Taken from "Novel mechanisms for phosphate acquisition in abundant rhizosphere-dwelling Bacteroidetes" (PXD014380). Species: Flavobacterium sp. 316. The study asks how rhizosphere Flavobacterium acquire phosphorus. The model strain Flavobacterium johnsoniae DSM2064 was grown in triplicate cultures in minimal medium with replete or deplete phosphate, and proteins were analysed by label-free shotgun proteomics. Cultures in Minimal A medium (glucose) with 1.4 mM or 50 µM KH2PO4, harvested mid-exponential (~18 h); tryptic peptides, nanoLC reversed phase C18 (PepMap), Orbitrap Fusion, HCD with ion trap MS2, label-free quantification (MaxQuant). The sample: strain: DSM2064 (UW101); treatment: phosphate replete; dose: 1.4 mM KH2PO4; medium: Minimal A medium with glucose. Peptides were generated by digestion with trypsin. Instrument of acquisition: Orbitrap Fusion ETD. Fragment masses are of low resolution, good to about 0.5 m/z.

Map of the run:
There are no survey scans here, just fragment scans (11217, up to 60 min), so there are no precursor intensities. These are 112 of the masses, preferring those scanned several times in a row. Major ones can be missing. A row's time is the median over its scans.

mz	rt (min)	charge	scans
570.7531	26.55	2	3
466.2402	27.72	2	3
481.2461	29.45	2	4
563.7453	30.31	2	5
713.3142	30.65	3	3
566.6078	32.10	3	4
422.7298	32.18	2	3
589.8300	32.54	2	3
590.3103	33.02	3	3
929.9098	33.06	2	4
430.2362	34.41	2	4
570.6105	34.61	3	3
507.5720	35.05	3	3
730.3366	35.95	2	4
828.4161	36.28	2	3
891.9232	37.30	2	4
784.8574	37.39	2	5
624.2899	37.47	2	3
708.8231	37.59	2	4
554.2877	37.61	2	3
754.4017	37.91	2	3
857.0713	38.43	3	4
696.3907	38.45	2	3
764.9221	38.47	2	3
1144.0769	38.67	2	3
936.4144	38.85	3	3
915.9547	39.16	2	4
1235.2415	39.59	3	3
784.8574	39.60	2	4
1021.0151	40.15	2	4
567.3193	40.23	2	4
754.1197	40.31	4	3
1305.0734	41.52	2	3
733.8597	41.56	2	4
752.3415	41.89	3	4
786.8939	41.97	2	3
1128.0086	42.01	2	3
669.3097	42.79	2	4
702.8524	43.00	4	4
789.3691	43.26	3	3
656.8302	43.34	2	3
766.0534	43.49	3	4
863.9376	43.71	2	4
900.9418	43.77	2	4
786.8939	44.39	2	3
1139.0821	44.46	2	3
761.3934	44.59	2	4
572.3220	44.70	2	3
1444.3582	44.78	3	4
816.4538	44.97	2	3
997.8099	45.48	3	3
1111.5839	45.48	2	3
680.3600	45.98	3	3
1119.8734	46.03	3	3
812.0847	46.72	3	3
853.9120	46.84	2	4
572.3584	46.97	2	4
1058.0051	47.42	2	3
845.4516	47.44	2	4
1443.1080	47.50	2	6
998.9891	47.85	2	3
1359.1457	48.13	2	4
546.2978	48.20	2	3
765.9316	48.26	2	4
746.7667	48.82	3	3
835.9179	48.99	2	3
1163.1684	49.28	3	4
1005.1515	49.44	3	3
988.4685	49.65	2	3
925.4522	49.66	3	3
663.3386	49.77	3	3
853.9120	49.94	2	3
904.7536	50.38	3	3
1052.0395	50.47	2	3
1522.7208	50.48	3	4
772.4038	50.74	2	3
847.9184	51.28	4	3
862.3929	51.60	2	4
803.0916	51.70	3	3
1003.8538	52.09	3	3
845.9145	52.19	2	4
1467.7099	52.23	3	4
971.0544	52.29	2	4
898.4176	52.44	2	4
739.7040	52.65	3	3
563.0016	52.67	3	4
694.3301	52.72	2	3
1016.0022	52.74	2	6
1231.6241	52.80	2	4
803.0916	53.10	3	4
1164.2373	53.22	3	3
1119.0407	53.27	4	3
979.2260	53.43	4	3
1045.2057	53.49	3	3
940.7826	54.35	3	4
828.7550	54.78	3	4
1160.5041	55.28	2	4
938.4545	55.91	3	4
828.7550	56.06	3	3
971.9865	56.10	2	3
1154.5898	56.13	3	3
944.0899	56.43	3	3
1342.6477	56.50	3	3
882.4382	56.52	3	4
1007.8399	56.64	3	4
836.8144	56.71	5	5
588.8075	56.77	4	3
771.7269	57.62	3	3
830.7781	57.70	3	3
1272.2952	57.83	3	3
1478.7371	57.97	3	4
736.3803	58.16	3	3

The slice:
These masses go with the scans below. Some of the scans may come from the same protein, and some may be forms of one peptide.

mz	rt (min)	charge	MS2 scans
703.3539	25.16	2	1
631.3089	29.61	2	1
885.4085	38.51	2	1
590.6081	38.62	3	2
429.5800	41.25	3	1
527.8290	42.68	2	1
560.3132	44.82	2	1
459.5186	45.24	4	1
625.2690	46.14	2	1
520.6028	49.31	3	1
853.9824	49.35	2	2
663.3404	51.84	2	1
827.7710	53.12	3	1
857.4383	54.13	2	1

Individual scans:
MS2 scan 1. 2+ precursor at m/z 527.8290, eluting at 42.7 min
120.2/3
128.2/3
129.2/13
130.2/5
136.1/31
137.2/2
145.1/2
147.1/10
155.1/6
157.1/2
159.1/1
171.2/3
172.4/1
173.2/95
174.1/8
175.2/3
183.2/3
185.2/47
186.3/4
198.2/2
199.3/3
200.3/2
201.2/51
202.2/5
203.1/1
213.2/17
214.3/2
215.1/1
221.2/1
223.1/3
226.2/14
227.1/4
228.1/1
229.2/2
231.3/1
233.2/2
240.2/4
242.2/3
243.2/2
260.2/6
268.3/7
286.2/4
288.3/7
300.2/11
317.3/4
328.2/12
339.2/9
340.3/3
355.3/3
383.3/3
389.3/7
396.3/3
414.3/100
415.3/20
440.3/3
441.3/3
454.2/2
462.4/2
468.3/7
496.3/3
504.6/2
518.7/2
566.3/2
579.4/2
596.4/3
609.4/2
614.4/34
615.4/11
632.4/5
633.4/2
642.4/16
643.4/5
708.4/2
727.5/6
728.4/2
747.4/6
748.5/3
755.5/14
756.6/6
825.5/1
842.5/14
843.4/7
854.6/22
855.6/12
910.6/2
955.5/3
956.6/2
Candidates:
- TVVIIDPGIK [99%]
From: Alpha-glucosidase (NU08_2370, A0A444VZ18, Flavobacterium anhuiense)
Fragment assignments: 414.3 [y4+] | 173.2 [a2+] | 201.2 [b2+] | 854.6 [y8+] | 415.3 [y4+ iso1] | 642.4 [y6+] | 755.5 [y7+] | 129.2 [y1-H2O+] | 855.6 [y8+ iso1] | 300.2 [b3+] | 147.1 [y1+] | 260.2 [y2+] | 756.6 [y7+ iso1] | 643.4 [y6+ iso1] | 317.3 [y3+] | 183.2 [b2-H2O+]

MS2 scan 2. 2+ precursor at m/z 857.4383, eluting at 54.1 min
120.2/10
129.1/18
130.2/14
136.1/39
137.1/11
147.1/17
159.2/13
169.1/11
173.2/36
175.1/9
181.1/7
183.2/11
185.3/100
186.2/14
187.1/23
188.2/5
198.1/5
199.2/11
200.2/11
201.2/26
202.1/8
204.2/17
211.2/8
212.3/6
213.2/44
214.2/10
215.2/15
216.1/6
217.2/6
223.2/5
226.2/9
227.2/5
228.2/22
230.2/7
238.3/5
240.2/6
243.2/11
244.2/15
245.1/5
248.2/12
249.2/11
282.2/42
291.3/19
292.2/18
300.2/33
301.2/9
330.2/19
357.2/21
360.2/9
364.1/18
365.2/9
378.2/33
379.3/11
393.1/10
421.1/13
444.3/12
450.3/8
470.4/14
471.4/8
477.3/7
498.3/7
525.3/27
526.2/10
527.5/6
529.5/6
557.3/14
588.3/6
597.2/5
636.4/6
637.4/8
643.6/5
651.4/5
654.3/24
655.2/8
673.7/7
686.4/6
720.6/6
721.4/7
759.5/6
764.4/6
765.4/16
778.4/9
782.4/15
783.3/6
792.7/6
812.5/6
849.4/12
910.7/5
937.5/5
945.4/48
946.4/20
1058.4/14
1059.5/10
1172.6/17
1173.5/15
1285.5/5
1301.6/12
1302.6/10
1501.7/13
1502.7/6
Candidates:
- VISLENIYQEFSSGK [99%]
From: Peptidase C25 (NU08_1153, A0A444W3C6, Flavobacterium anhuiense)
Fragment assignments: 185.3 [a2+] | 945.4 [y8+] | 213.2 [b2+] | 282.2 [b3-H2O+] | 136.1 [imm Y] | 300.2 [b3+] | 378.2 [y4+] | 525.3 [y5+] | 654.3 [y6+] | 187.1 [y2-NH3+] | 946.4 [y8+ iso1] | 291.3 [y3+] | 129.1 [y1-H2O+] | 204.2 [y2+] | 147.1 [y1+] | 1172.6 [y10+] | 765.4 [y7-NH3+] | 1173.5 [y10+ iso1] | 782.4 [y7+] | 1501.7 [y13+] | 1301.6 [y11+] | 379.3 [y4+ iso1] | 120.2 [imm F] | 1302.6 [y11+ iso1] | 526.2 [y5+ iso1] | 360.2 [y4-H2O+] | 655.2 [y6+ iso1] | 637.4 [y6-NH3+] | 1502.7 [y13+ iso1] | 764.4 [y7-H2O+] | 783.3 [y7+ iso1] | 636.4 [y6-H2O+] | 651.4 [y11++]

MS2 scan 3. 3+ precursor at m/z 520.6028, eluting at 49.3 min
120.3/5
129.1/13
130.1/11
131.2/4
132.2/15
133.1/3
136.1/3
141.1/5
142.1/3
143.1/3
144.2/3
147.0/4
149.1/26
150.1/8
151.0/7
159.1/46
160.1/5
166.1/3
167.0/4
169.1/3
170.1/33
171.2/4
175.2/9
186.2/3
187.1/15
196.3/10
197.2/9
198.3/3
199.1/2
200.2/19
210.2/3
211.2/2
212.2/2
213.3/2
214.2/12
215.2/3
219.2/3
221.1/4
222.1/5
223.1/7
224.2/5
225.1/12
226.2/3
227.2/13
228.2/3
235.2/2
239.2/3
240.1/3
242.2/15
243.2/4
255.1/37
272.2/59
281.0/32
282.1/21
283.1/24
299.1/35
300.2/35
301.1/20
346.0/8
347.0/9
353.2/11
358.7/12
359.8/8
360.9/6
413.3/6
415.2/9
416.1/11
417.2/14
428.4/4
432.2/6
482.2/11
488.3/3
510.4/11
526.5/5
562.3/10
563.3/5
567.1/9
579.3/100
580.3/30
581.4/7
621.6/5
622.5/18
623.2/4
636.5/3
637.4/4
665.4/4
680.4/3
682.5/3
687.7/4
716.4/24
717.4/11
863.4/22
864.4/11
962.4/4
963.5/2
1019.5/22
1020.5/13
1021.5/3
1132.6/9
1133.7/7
Candidates:
- WIQLGVFHPFC[Carbamidomethyl]R [99%]
From: Alpha-glucosidase (NU08_2370, A0A444VZ18, Flavobacterium anhuiense)
Fragment assignments: 579.3 [y4+] | 272.2 [a2+] | 159.1 [imm W] | 300.2 [b2+] | 580.3 [y4+ iso1] | 716.4 [y5+] | 863.4 [y6+] | 1019.5 [y8+] | 1020.5 [y8+ iso1] | 358.7 [y5++] | 864.4 [y6+ iso1] | 510.4 [y8++] | 717.4 [y5+ iso1] | 482.2 [y3+] | 562.3 [y4-NH3+] | 567.1 [y9++] | 175.2 [y1+] | 1132.6 [y9+] | 1133.7 [y9+ iso1] | 432.2 [y6++] | 563.3 [y4-NH3+ iso1] | 120.3 [imm F] | 962.4 [y7+] | 428.4 [b3+] | 680.4 [b6-NH3+] | 963.5 [y7+ iso1]

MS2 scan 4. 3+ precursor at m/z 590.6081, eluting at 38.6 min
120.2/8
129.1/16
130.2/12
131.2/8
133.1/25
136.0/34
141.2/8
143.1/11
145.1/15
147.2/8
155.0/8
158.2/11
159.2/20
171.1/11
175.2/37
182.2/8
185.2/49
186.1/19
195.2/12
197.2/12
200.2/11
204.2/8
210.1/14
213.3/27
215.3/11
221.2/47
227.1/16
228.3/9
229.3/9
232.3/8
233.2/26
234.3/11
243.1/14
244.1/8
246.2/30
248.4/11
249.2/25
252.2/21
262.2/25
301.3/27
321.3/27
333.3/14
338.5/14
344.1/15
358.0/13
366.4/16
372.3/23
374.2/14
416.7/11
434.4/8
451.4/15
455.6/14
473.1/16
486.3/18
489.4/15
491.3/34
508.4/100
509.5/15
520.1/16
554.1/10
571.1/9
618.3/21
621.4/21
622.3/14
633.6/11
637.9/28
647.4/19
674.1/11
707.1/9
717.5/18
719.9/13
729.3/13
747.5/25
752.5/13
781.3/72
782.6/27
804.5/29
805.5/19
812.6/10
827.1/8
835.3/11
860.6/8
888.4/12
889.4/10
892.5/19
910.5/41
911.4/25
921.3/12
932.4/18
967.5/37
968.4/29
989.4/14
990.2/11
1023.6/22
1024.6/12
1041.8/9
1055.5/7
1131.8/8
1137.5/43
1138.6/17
Candidates:
- TC[Carbamidomethyl]AYHNIEC[Carbamidomethyl]IGIYR [99%]
From: ATP-dependent 6-phosphofructokinase (pfkA, A0A1G5HEW4, Flavobacterium anhuiense)
Fragment assignments: 508.4 [y4+] | 781.3 [y6+] | 1137.5 [y9+] | 910.5 [y7+] | 175.2 [y1+] | 491.3 [y4-NH3+] | 136.0 [imm Y] | 637.9 [y10++] | 262.2 [b2+] | 911.4 [y7+ iso1] | 1023.6 [y8+] | 621.4 [y5+] | 1138.6 [y9+ iso1] | 451.4 [y3+] | 509.5 [y4+ iso1] | 989.4 [b8+] | 374.2 [b6++] | 1024.6 [y8+ iso1] | 158.2 [y1-NH3+] | 434.4 [y3-NH3+]

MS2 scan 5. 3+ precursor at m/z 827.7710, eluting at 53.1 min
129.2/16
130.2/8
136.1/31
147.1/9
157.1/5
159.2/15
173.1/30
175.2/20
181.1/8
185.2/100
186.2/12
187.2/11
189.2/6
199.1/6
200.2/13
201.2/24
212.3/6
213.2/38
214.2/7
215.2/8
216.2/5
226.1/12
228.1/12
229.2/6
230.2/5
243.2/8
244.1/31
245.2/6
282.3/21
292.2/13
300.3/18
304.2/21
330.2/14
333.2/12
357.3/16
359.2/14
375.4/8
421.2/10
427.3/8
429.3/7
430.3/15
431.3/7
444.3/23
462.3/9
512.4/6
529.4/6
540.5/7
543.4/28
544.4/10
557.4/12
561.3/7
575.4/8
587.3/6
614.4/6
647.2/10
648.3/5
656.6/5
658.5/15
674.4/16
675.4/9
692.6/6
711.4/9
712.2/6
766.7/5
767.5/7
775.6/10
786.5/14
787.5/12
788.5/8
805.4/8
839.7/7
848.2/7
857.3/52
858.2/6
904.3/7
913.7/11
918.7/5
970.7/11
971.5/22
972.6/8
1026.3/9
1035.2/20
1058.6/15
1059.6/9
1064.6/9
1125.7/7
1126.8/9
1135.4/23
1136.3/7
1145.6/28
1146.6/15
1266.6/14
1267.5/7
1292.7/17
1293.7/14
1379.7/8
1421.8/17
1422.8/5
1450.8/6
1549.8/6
Compared with scan 2, this peptide measures about 767.43 Da heavier. The peaks in common include that scan's b2+ and b3+. Moved by the same mass: that scan's y2+ to 971.5 (y9+ here), y3+ to 1058.6 (y10+ here), y4+ to 1145.6 (y11+ here), y5+ to 1292.7 (y12+ here), y6+ to 1421.8 (y13+ here).
Candidates:
- VISLENIYQEFSSGKQDIAAIR [99%]
From: Peptidase C25 (NU08_1153, A0A444W3C6, Flavobacterium anhuiense)
Fragment assignments: 185.2 [a2+] | 857.3 [y15++] | 213.2 [b2+] | 136.1 [imm Y] | 543.4 [y5+] | 1145.6 [y11+] | 1135.4 [y20++] | 971.5 [y9+] | 175.2 [y1+] | 1035.2 [y18++] | 300.3 [b3+] | 1421.8 [y13+] | 1292.7 [y12+] | 1058.6 [y10+] | 430.3 [y4+] | 1146.6 [y11+ iso1] | 658.5 [y6+] | 359.2 [y3+] | 786.5 [y7+] | 1293.7 [y12+ iso1] | 970.7 [y17++] | 913.7 [y16++] | 775.6 [y14++ or b14-H2O++] | 647.2 [y12++] | 544.4 [y5+ iso1] | 711.4 [y13++] | 1059.6 [y10+ iso1] | 972.6 [y9+ iso1] | 1422.8 [y13+ iso1] | 157.1 [y1-H2O+]

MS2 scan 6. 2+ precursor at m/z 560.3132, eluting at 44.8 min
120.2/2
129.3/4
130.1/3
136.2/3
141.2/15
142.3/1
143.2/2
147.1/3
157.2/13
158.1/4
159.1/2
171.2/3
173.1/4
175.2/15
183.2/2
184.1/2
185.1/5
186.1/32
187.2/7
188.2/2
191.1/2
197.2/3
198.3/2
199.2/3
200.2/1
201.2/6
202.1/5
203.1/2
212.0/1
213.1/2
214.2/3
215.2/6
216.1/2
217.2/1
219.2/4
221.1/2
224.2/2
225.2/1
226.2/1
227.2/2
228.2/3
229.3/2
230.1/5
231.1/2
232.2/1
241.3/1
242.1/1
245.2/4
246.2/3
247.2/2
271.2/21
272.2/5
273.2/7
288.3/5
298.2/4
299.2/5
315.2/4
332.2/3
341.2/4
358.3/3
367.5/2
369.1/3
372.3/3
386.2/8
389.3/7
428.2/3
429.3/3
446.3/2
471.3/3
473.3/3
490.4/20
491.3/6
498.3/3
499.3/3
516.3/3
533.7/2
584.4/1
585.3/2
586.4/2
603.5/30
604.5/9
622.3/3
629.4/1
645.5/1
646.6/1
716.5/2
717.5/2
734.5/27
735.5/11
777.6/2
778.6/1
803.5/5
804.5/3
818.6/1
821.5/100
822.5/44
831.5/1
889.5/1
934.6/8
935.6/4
Candidates:
- GGAISMLTTVR[Methyl] [50%]
- anything else [50%]
From: Peptidase C25 (NU08_1153, A0A444W3C6, Flavobacterium anhuiense), if the peptide is right
Fragment assignments: 821.5 [y7+] | 822.5 [y7+ iso1] | 186.1 [b3+] | 603.5 [y5+] | 734.5 [y6+] | 271.2 [a4+ or y2-NH3+] | 490.4 [y4+] | 735.5 [y6+ iso1] | 604.5 [y5+ iso1] | 386.2 [b5+] | 934.6 [y8+] | 389.3 [y3+] | 491.3 [y4+ iso1] | 299.2 [b4+] | 803.5 [y7-H2O+] | 288.3 [y2+] | 935.6 [y8+ iso1] | 171.2 [y1-H2O+] | 499.3 [b6-H2O+] | 372.3 [y3-NH3+] | 586.4 [y5-NH3+]

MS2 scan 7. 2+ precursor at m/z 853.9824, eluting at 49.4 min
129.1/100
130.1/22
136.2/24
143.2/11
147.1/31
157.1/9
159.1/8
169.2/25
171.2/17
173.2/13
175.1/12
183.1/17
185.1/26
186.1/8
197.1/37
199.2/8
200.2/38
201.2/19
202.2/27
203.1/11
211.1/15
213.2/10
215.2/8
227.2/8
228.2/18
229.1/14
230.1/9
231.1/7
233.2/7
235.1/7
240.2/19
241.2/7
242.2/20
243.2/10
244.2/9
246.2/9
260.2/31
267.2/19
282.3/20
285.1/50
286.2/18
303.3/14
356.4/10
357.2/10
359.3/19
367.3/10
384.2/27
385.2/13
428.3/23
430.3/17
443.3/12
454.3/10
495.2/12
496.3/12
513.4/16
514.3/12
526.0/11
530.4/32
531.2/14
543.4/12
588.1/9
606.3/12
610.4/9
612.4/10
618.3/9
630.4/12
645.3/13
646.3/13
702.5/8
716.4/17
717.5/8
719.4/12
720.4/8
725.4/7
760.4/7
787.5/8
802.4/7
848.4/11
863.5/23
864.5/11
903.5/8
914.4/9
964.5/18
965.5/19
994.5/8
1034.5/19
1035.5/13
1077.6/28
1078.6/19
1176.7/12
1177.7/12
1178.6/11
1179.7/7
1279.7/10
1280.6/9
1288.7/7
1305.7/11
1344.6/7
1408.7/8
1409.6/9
Candidates:
- VAKETTYEEILAVLK [99%]
From: Glyceraldehyde-3-phosphate dehydrogenase (gapA, A0A1G5HCQ8, Flavobacterium anhuiense)
Fragment assignments: 129.1 [y1-H2O+] | 530.4 [y9-H2O++] | 260.2 [y2+] | 147.1 [y1+] | 1077.6 [y9+] | 136.2 [imm Y] | 428.3 [b4+] | 282.3 [b3-NH3+] | 242.2 [y2-H2O+] | 1078.6 [y9+ iso1] | 359.3 [y3+] | 1034.5 [b9-NH3+] | 171.2 [b2+] | 430.3 [y4+] | 1035.5 [b9-NH3+ iso1] | 543.4 [y5+] | 630.4 [b6+] | 1178.6 [y10+] | 143.2 [a2+] | 612.4 [b6-H2O+] | 1279.7 [y11+] | 1280.6 [y11+ iso1] | 914.4 [y8+] | 1408.7 [y12+] | 1179.7 [y10+ iso1]

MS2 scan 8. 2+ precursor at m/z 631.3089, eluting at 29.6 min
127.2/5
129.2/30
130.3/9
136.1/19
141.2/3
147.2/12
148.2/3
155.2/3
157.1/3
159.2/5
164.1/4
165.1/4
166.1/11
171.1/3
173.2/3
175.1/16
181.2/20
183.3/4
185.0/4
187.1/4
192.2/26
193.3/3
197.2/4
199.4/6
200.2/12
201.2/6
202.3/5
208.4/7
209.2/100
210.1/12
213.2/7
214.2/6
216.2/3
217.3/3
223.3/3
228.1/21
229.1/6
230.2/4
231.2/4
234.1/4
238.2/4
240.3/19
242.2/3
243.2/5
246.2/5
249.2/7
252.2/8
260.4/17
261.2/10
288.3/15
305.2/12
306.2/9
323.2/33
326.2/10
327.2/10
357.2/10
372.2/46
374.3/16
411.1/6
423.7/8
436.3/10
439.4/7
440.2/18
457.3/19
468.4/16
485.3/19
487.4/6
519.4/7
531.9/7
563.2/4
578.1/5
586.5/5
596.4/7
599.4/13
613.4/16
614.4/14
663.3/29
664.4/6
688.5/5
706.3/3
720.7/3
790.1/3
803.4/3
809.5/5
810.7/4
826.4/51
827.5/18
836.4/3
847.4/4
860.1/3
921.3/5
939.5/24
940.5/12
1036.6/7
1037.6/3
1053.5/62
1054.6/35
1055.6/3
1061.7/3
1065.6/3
Candidates:
- AHNIYGTQMAR [98%]
From: Alpha-glucosidase (NU08_2370, A0A444VZ18, Flavobacterium anhuiense)
Fragment assignments: 209.2 [b2+] | 1053.5 [y9+] | 826.4 [y7+] | 1054.6 [y9+ iso1] | 323.2 [b3+] | 663.3 [y6+] | 939.5 [y8+] | 228.1 [y2-H2O+] | 181.2 [a2+] | 136.1 [imm Y] | 827.5 [y7+ iso1] | 175.1 [y1+] | 599.4 [b5+] | 940.5 [y8+ iso1] | 305.2 [b3-H2O+] | 436.3 [b4+] | 664.4 [y6+ iso1] | 246.2 [y2+] | 157.1 [y1-H2O+]

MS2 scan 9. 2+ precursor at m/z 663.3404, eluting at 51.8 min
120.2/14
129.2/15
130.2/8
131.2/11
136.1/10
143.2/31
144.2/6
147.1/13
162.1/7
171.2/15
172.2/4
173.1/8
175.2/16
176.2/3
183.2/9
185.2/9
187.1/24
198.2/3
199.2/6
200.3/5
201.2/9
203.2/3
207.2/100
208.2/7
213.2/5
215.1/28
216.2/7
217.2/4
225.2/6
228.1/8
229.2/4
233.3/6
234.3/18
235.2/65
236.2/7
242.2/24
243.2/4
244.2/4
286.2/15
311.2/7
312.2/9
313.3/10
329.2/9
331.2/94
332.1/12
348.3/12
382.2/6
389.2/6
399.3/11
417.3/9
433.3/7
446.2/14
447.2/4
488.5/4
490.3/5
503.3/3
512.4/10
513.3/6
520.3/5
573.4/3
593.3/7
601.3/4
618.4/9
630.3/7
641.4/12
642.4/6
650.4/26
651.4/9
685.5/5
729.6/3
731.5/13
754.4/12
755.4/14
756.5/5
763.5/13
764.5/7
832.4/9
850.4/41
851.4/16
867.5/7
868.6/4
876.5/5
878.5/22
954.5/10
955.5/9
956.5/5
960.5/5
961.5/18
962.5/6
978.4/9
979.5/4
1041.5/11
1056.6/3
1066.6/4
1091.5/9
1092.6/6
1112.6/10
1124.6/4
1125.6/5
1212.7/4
Candidates:
- SFLQSLGFDPSK [99%]
From: Peptidase C25 (NU08_1153, A0A444W3C6, Flavobacterium anhuiense)
Fragment assignments: 207.2 [a2+] | 331.2 [y3+] | 235.2 [b2+] | 850.4 [y8+] | 650.4 [y6+] | 234.3 [y2+] | 961.5 [y9-NH3+] | 851.4 [y8+ iso1] | 129.2 [y1-H2O+] | 446.2 [y4+] | 120.2 [imm F] | 147.1 [y1+] | 763.5 [y7+] | 348.3 [b3+] | 313.3 [y3-H2O+] | 651.4 [y6+ iso1] | 978.4 [y9+ or b9-NH3+] | 832.4 [y8-H2O+] | 1091.5 [y10+] | 764.5 [y7+ iso1] | 593.3 [y5+] | 962.5 [y9-NH3+ iso1] | 1092.6 [b10+] | 960.5 [y9-H2O+] | 447.2 [y4+ iso1]

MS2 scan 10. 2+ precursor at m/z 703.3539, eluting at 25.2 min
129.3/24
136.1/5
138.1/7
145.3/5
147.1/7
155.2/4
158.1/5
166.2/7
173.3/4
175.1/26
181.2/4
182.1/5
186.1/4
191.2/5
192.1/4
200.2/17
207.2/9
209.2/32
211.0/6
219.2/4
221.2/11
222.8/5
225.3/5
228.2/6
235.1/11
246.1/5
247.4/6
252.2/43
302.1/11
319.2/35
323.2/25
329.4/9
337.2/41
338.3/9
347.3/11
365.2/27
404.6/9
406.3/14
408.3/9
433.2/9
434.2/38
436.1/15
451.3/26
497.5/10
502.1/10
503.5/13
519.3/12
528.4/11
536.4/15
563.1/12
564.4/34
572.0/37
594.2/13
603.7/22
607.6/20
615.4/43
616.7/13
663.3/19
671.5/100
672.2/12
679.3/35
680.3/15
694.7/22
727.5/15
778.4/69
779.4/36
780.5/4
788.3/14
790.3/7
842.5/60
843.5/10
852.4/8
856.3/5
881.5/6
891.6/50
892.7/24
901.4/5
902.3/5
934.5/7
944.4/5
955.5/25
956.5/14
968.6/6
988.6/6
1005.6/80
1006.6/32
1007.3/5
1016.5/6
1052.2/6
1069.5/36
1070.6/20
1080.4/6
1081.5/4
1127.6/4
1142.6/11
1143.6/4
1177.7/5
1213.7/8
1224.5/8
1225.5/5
Candidates:
- KAHNIYGTQM[Oxidation]AR [99%]
From: Alpha-glucosidase (NU08_2370, A0A444VZ18, Flavobacterium anhuiense)
Fragment assignments: 842.5 [y7+] | 337.2 [b3+] | 1069.5 [y9+] | 679.3 [y6+] | 319.2 [b3-H2O+] | 564.4 [b5+] | 175.1 [y1+] | 451.3 [b4+] | 955.5 [y8+] | 1070.6 [y9+ iso1] | 200.2 [b2+] | 727.5 [b6+] | 536.4 [a5+] | 680.3 [y6+ iso1] | 956.5 [y8+ iso1] | 1142.6 [b10-H2O+] | 843.5 [y7+ iso1] | 433.2 [b4-H2O+] | 1213.7 [b11-H2O+] | 228.2 [y2-H2O+] | 182.1 [b2-H2O+] | 136.1 [imm Y] | 158.1 [y1-NH3+] | 246.1 [y2+]

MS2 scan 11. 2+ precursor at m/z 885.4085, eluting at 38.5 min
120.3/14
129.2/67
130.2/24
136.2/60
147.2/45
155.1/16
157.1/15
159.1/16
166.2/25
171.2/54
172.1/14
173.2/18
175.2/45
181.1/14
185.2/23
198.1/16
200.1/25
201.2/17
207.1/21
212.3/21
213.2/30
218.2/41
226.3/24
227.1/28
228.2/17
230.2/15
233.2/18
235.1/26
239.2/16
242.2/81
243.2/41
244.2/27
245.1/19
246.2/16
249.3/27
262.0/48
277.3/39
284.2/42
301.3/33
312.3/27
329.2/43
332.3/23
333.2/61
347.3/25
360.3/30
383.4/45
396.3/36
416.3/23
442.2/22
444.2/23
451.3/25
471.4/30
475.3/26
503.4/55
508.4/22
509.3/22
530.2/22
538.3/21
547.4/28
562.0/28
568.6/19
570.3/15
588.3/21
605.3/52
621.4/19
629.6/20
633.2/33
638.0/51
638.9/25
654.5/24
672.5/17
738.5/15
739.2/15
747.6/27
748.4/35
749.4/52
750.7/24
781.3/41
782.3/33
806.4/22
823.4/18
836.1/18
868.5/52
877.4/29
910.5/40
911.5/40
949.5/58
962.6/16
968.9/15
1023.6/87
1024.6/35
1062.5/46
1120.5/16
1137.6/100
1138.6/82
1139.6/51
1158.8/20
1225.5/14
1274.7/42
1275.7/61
Same neutral mass as scan 4, in a different charge state and at about the same time. The peaks in common include that scan's y1+, y3+, y4+, y5+, y7+, y8+, y9+ and y10++.
Candidates:
- TC[Carbamidomethyl]AYHNIEC[Carbamidomethyl]IGIYR [99%]
From: ATP-dependent 6-phosphofructokinase (pfkA, A0A1G5HEW4, Flavobacterium anhuiense)
Fragment assignments: 1137.6 [y9+] | 1023.6 [y8+] | 1138.6 [y9+ iso1] | 333.2 [b3+] | 136.2 [imm Y] | 605.3 [a5+] | 638.0 [y10++] | 262.0 [b2+] | 175.2 [y1+] | 1274.7 [y10+] | 910.5 [y7+] | 1024.6 [y8+ iso1] | 633.2 [b5+] | 451.3 [y3+] | 508.4 [y4+] | 621.4 [y5+] | 157.1 [y1-H2O+]

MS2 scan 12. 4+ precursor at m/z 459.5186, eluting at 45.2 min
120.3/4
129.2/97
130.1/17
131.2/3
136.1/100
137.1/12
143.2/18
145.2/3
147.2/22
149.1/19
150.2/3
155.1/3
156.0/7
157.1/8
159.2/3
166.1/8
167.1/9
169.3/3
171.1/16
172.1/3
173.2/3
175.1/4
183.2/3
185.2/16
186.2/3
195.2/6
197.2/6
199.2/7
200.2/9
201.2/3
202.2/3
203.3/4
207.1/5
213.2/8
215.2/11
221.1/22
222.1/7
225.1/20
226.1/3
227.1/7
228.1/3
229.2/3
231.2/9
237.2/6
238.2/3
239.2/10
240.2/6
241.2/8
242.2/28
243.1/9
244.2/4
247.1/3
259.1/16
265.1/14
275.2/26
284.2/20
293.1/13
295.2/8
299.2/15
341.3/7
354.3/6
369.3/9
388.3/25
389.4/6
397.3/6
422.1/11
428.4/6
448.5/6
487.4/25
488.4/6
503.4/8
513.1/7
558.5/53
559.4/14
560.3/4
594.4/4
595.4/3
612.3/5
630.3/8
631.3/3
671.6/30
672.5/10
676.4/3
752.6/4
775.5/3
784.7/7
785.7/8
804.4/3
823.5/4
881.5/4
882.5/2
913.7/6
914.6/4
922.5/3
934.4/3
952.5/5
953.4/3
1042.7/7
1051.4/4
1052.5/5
Compared with scan 7, this peptide measures about 128.10 Da heavier. The peaks in common include scan 7's b2+, b4+, b6+ and y1+. Shifted by that mass: scan 7's y2+ to 388.3 (y3+ here), y3+ to 487.4 (y4+ here), y4+ to 558.5 (y5+ here), y5+ to 671.6 (y6+ here), y8+ to 1042.7 (y9+ here).
Candidates:
- VAKETTYEEILAVLKK [99%]
From: Glyceraldehyde-3-phosphate dehydrogenase (gapA, A0A1G5HCQ8, Flavobacterium anhuiense)
Fragment assignments: 136.1 [imm Y] | 129.2 [y1-H2O+] | 558.5 [y5+] | 671.6 [y6+] | 275.2 [y2+] | 487.4 [y4+] | 388.3 [y3+] | 147.2 [y1+] | 143.2 [a2+] | 171.1 [b2+] | 299.2 [b3+] | 265.1 [b5++] | 559.4 [y5+ iso1] | 672.5 [y6+ iso1] | 630.3 [b6+] | 784.7 [y7+] | 1042.7 [y9+] | 389.4 [y3+ iso1] | 428.4 [b4+] | 913.7 [y8+] | 488.4 [y4+ iso1] | 914.6 [y8+ iso1] | 631.3 [b6+ iso1] | 922.5 [b8+] | 775.5 [b7-H2O+]

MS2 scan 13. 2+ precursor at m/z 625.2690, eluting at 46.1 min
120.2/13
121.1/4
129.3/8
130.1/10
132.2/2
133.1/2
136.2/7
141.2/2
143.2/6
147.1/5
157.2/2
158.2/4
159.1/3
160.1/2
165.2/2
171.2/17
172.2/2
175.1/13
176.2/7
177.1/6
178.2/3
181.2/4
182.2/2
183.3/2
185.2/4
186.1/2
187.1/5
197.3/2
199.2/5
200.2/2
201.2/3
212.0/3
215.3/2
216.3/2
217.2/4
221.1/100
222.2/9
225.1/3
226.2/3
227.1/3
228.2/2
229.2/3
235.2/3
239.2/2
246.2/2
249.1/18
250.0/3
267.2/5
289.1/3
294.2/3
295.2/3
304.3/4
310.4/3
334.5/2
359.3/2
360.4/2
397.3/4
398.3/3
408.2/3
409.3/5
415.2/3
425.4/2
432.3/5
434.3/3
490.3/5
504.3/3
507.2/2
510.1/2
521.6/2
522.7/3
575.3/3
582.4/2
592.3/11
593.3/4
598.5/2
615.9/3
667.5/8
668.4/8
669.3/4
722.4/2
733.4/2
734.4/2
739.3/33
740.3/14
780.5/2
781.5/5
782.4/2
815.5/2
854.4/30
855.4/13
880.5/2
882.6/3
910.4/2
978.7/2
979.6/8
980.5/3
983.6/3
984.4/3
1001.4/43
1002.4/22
Candidates:
- TFFDFC[Carbamidomethyl]QER [99%]
From: Alpha-glucosidase (NU08_2370, A0A444VZ18, Flavobacterium anhuiense)
Fragment assignments: 221.1 [a2+] | 1001.4 [y7+] | 739.3 [y5+] | 854.4 [y6+] | 1002.4 [y7+ iso1] | 249.1 [b2+] | 740.3 [y5+ iso1] | 120.2 [imm F] | 175.1 [y1+] | 855.4 [y6+ iso1] | 592.3 [y4+] | 432.3 [y3+] | 593.3 [y4+ iso1] | 304.3 [y2+] | 415.2 [y3-NH3+]

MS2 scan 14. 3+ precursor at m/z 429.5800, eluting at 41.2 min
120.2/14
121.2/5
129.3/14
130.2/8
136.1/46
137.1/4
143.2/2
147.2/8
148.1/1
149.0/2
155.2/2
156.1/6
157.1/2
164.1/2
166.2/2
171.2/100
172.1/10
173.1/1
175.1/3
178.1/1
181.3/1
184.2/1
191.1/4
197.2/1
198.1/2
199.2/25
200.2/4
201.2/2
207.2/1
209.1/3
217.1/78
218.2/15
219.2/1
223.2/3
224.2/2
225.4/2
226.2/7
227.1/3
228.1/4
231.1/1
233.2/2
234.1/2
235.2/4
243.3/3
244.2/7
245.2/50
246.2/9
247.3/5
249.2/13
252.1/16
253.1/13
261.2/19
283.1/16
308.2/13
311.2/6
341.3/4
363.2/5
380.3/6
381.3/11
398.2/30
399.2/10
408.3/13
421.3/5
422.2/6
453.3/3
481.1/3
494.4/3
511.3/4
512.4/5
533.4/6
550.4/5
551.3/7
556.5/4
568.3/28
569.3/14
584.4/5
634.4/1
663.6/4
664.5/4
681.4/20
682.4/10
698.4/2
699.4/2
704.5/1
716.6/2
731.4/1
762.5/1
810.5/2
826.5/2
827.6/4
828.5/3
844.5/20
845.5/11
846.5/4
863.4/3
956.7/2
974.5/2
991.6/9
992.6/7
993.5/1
Candidates:
- VVPFYIGLHNK [99%]
From: Alpha-glucosidase (NU08_2370, A0A444VZ18, Flavobacterium anhuiense)
Fragment assignments: 171.2 [a2+] | 136.1 [imm Y] | 398.2 [y3+] | 568.3 [y5+] | 199.2 [b2+] | 844.5 [y7+] | 681.4 [y6+] | 261.2 [y2+] | 120.2 [imm F] | 569.3 [y5+ iso1] | 381.3 [y3-NH3+] | 845.5 [y7+ iso1] | 399.2 [y3+ iso1] | 682.4 [y6+ iso1] | 991.6 [y8+] | 147.2 [y1+] | 551.3 [y5-NH3+] | 992.6 [y8+ iso1] | 341.3 [y6++] | 511.3 [y4+]

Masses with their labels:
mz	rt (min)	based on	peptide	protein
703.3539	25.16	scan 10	KAHNIYGTQM[Oxidation]AR	Alpha-glucosidase (A0A444VZ18)
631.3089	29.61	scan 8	AHNIYGTQMAR	Alpha-glucosidase (A0A444VZ18)
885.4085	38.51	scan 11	TC[Carbamidomethyl]AYHNIEC[Carbamidomethyl]IGIYR	pfkA
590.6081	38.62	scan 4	TC[Carbamidomethyl]AYHNIEC[Carbamidomethyl]IGIYR	pfkA
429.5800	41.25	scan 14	VVPFYIGLHNK	Alpha-glucosidase (A0A444VZ18)
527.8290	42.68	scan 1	TVVIIDPGIK	Alpha-glucosidase (A0A444VZ18)
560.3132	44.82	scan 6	GGAISMLTTVR[Methyl] (only a guess)	Peptidase C25 (A0A444W3C6), if the peptide is right
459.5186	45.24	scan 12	VAKETTYEEILAVLKK	gapA
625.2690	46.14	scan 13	TFFDFC[Carbamidomethyl]QER	Alpha-glucosidase (A0A444VZ18)
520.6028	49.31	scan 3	WIQLGVFHPFC[Carbamidomethyl]R	Alpha-glucosidase (A0A444VZ18)
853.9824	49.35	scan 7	VAKETTYEEILAVLK	gapA
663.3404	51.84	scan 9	SFLQSLGFDPSK	Peptidase C25 (A0A444W3C6)
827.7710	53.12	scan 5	VISLENIYQEFSSGKQDIAAIR	Peptidase C25 (A0A444W3C6)
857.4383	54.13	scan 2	VISLENIYQEFSSGK	Peptidase C25 (A0A444W3C6)

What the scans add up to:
- Scans 1, 3, 8, 10, 13 and 14: 6 peptides of Alpha-glucosidase (NU08_2370, A0A444VZ18, Flavobacterium anhuiense). These scans cover residues 183-193, 206-214, 328-337, 436-447 and 528-539 of its 799 residues.
- Scans 2, 5 and 9: 3 peptides of Peptidase C25 (NU08_1153, A0A444W3C6, Flavobacterium anhuiense). These scans cover residues 127-138 and 512-533 of its 1217 residues. Scan 6 may belong here too.
- Scans 7 and 12: 2 peptides of Glyceraldehyde-3-phosphate dehydrogenase (gapA, A0A1G5HCQ8, Flavobacterium anhuiense). These scans cover residues 248-263 of its 334 residues.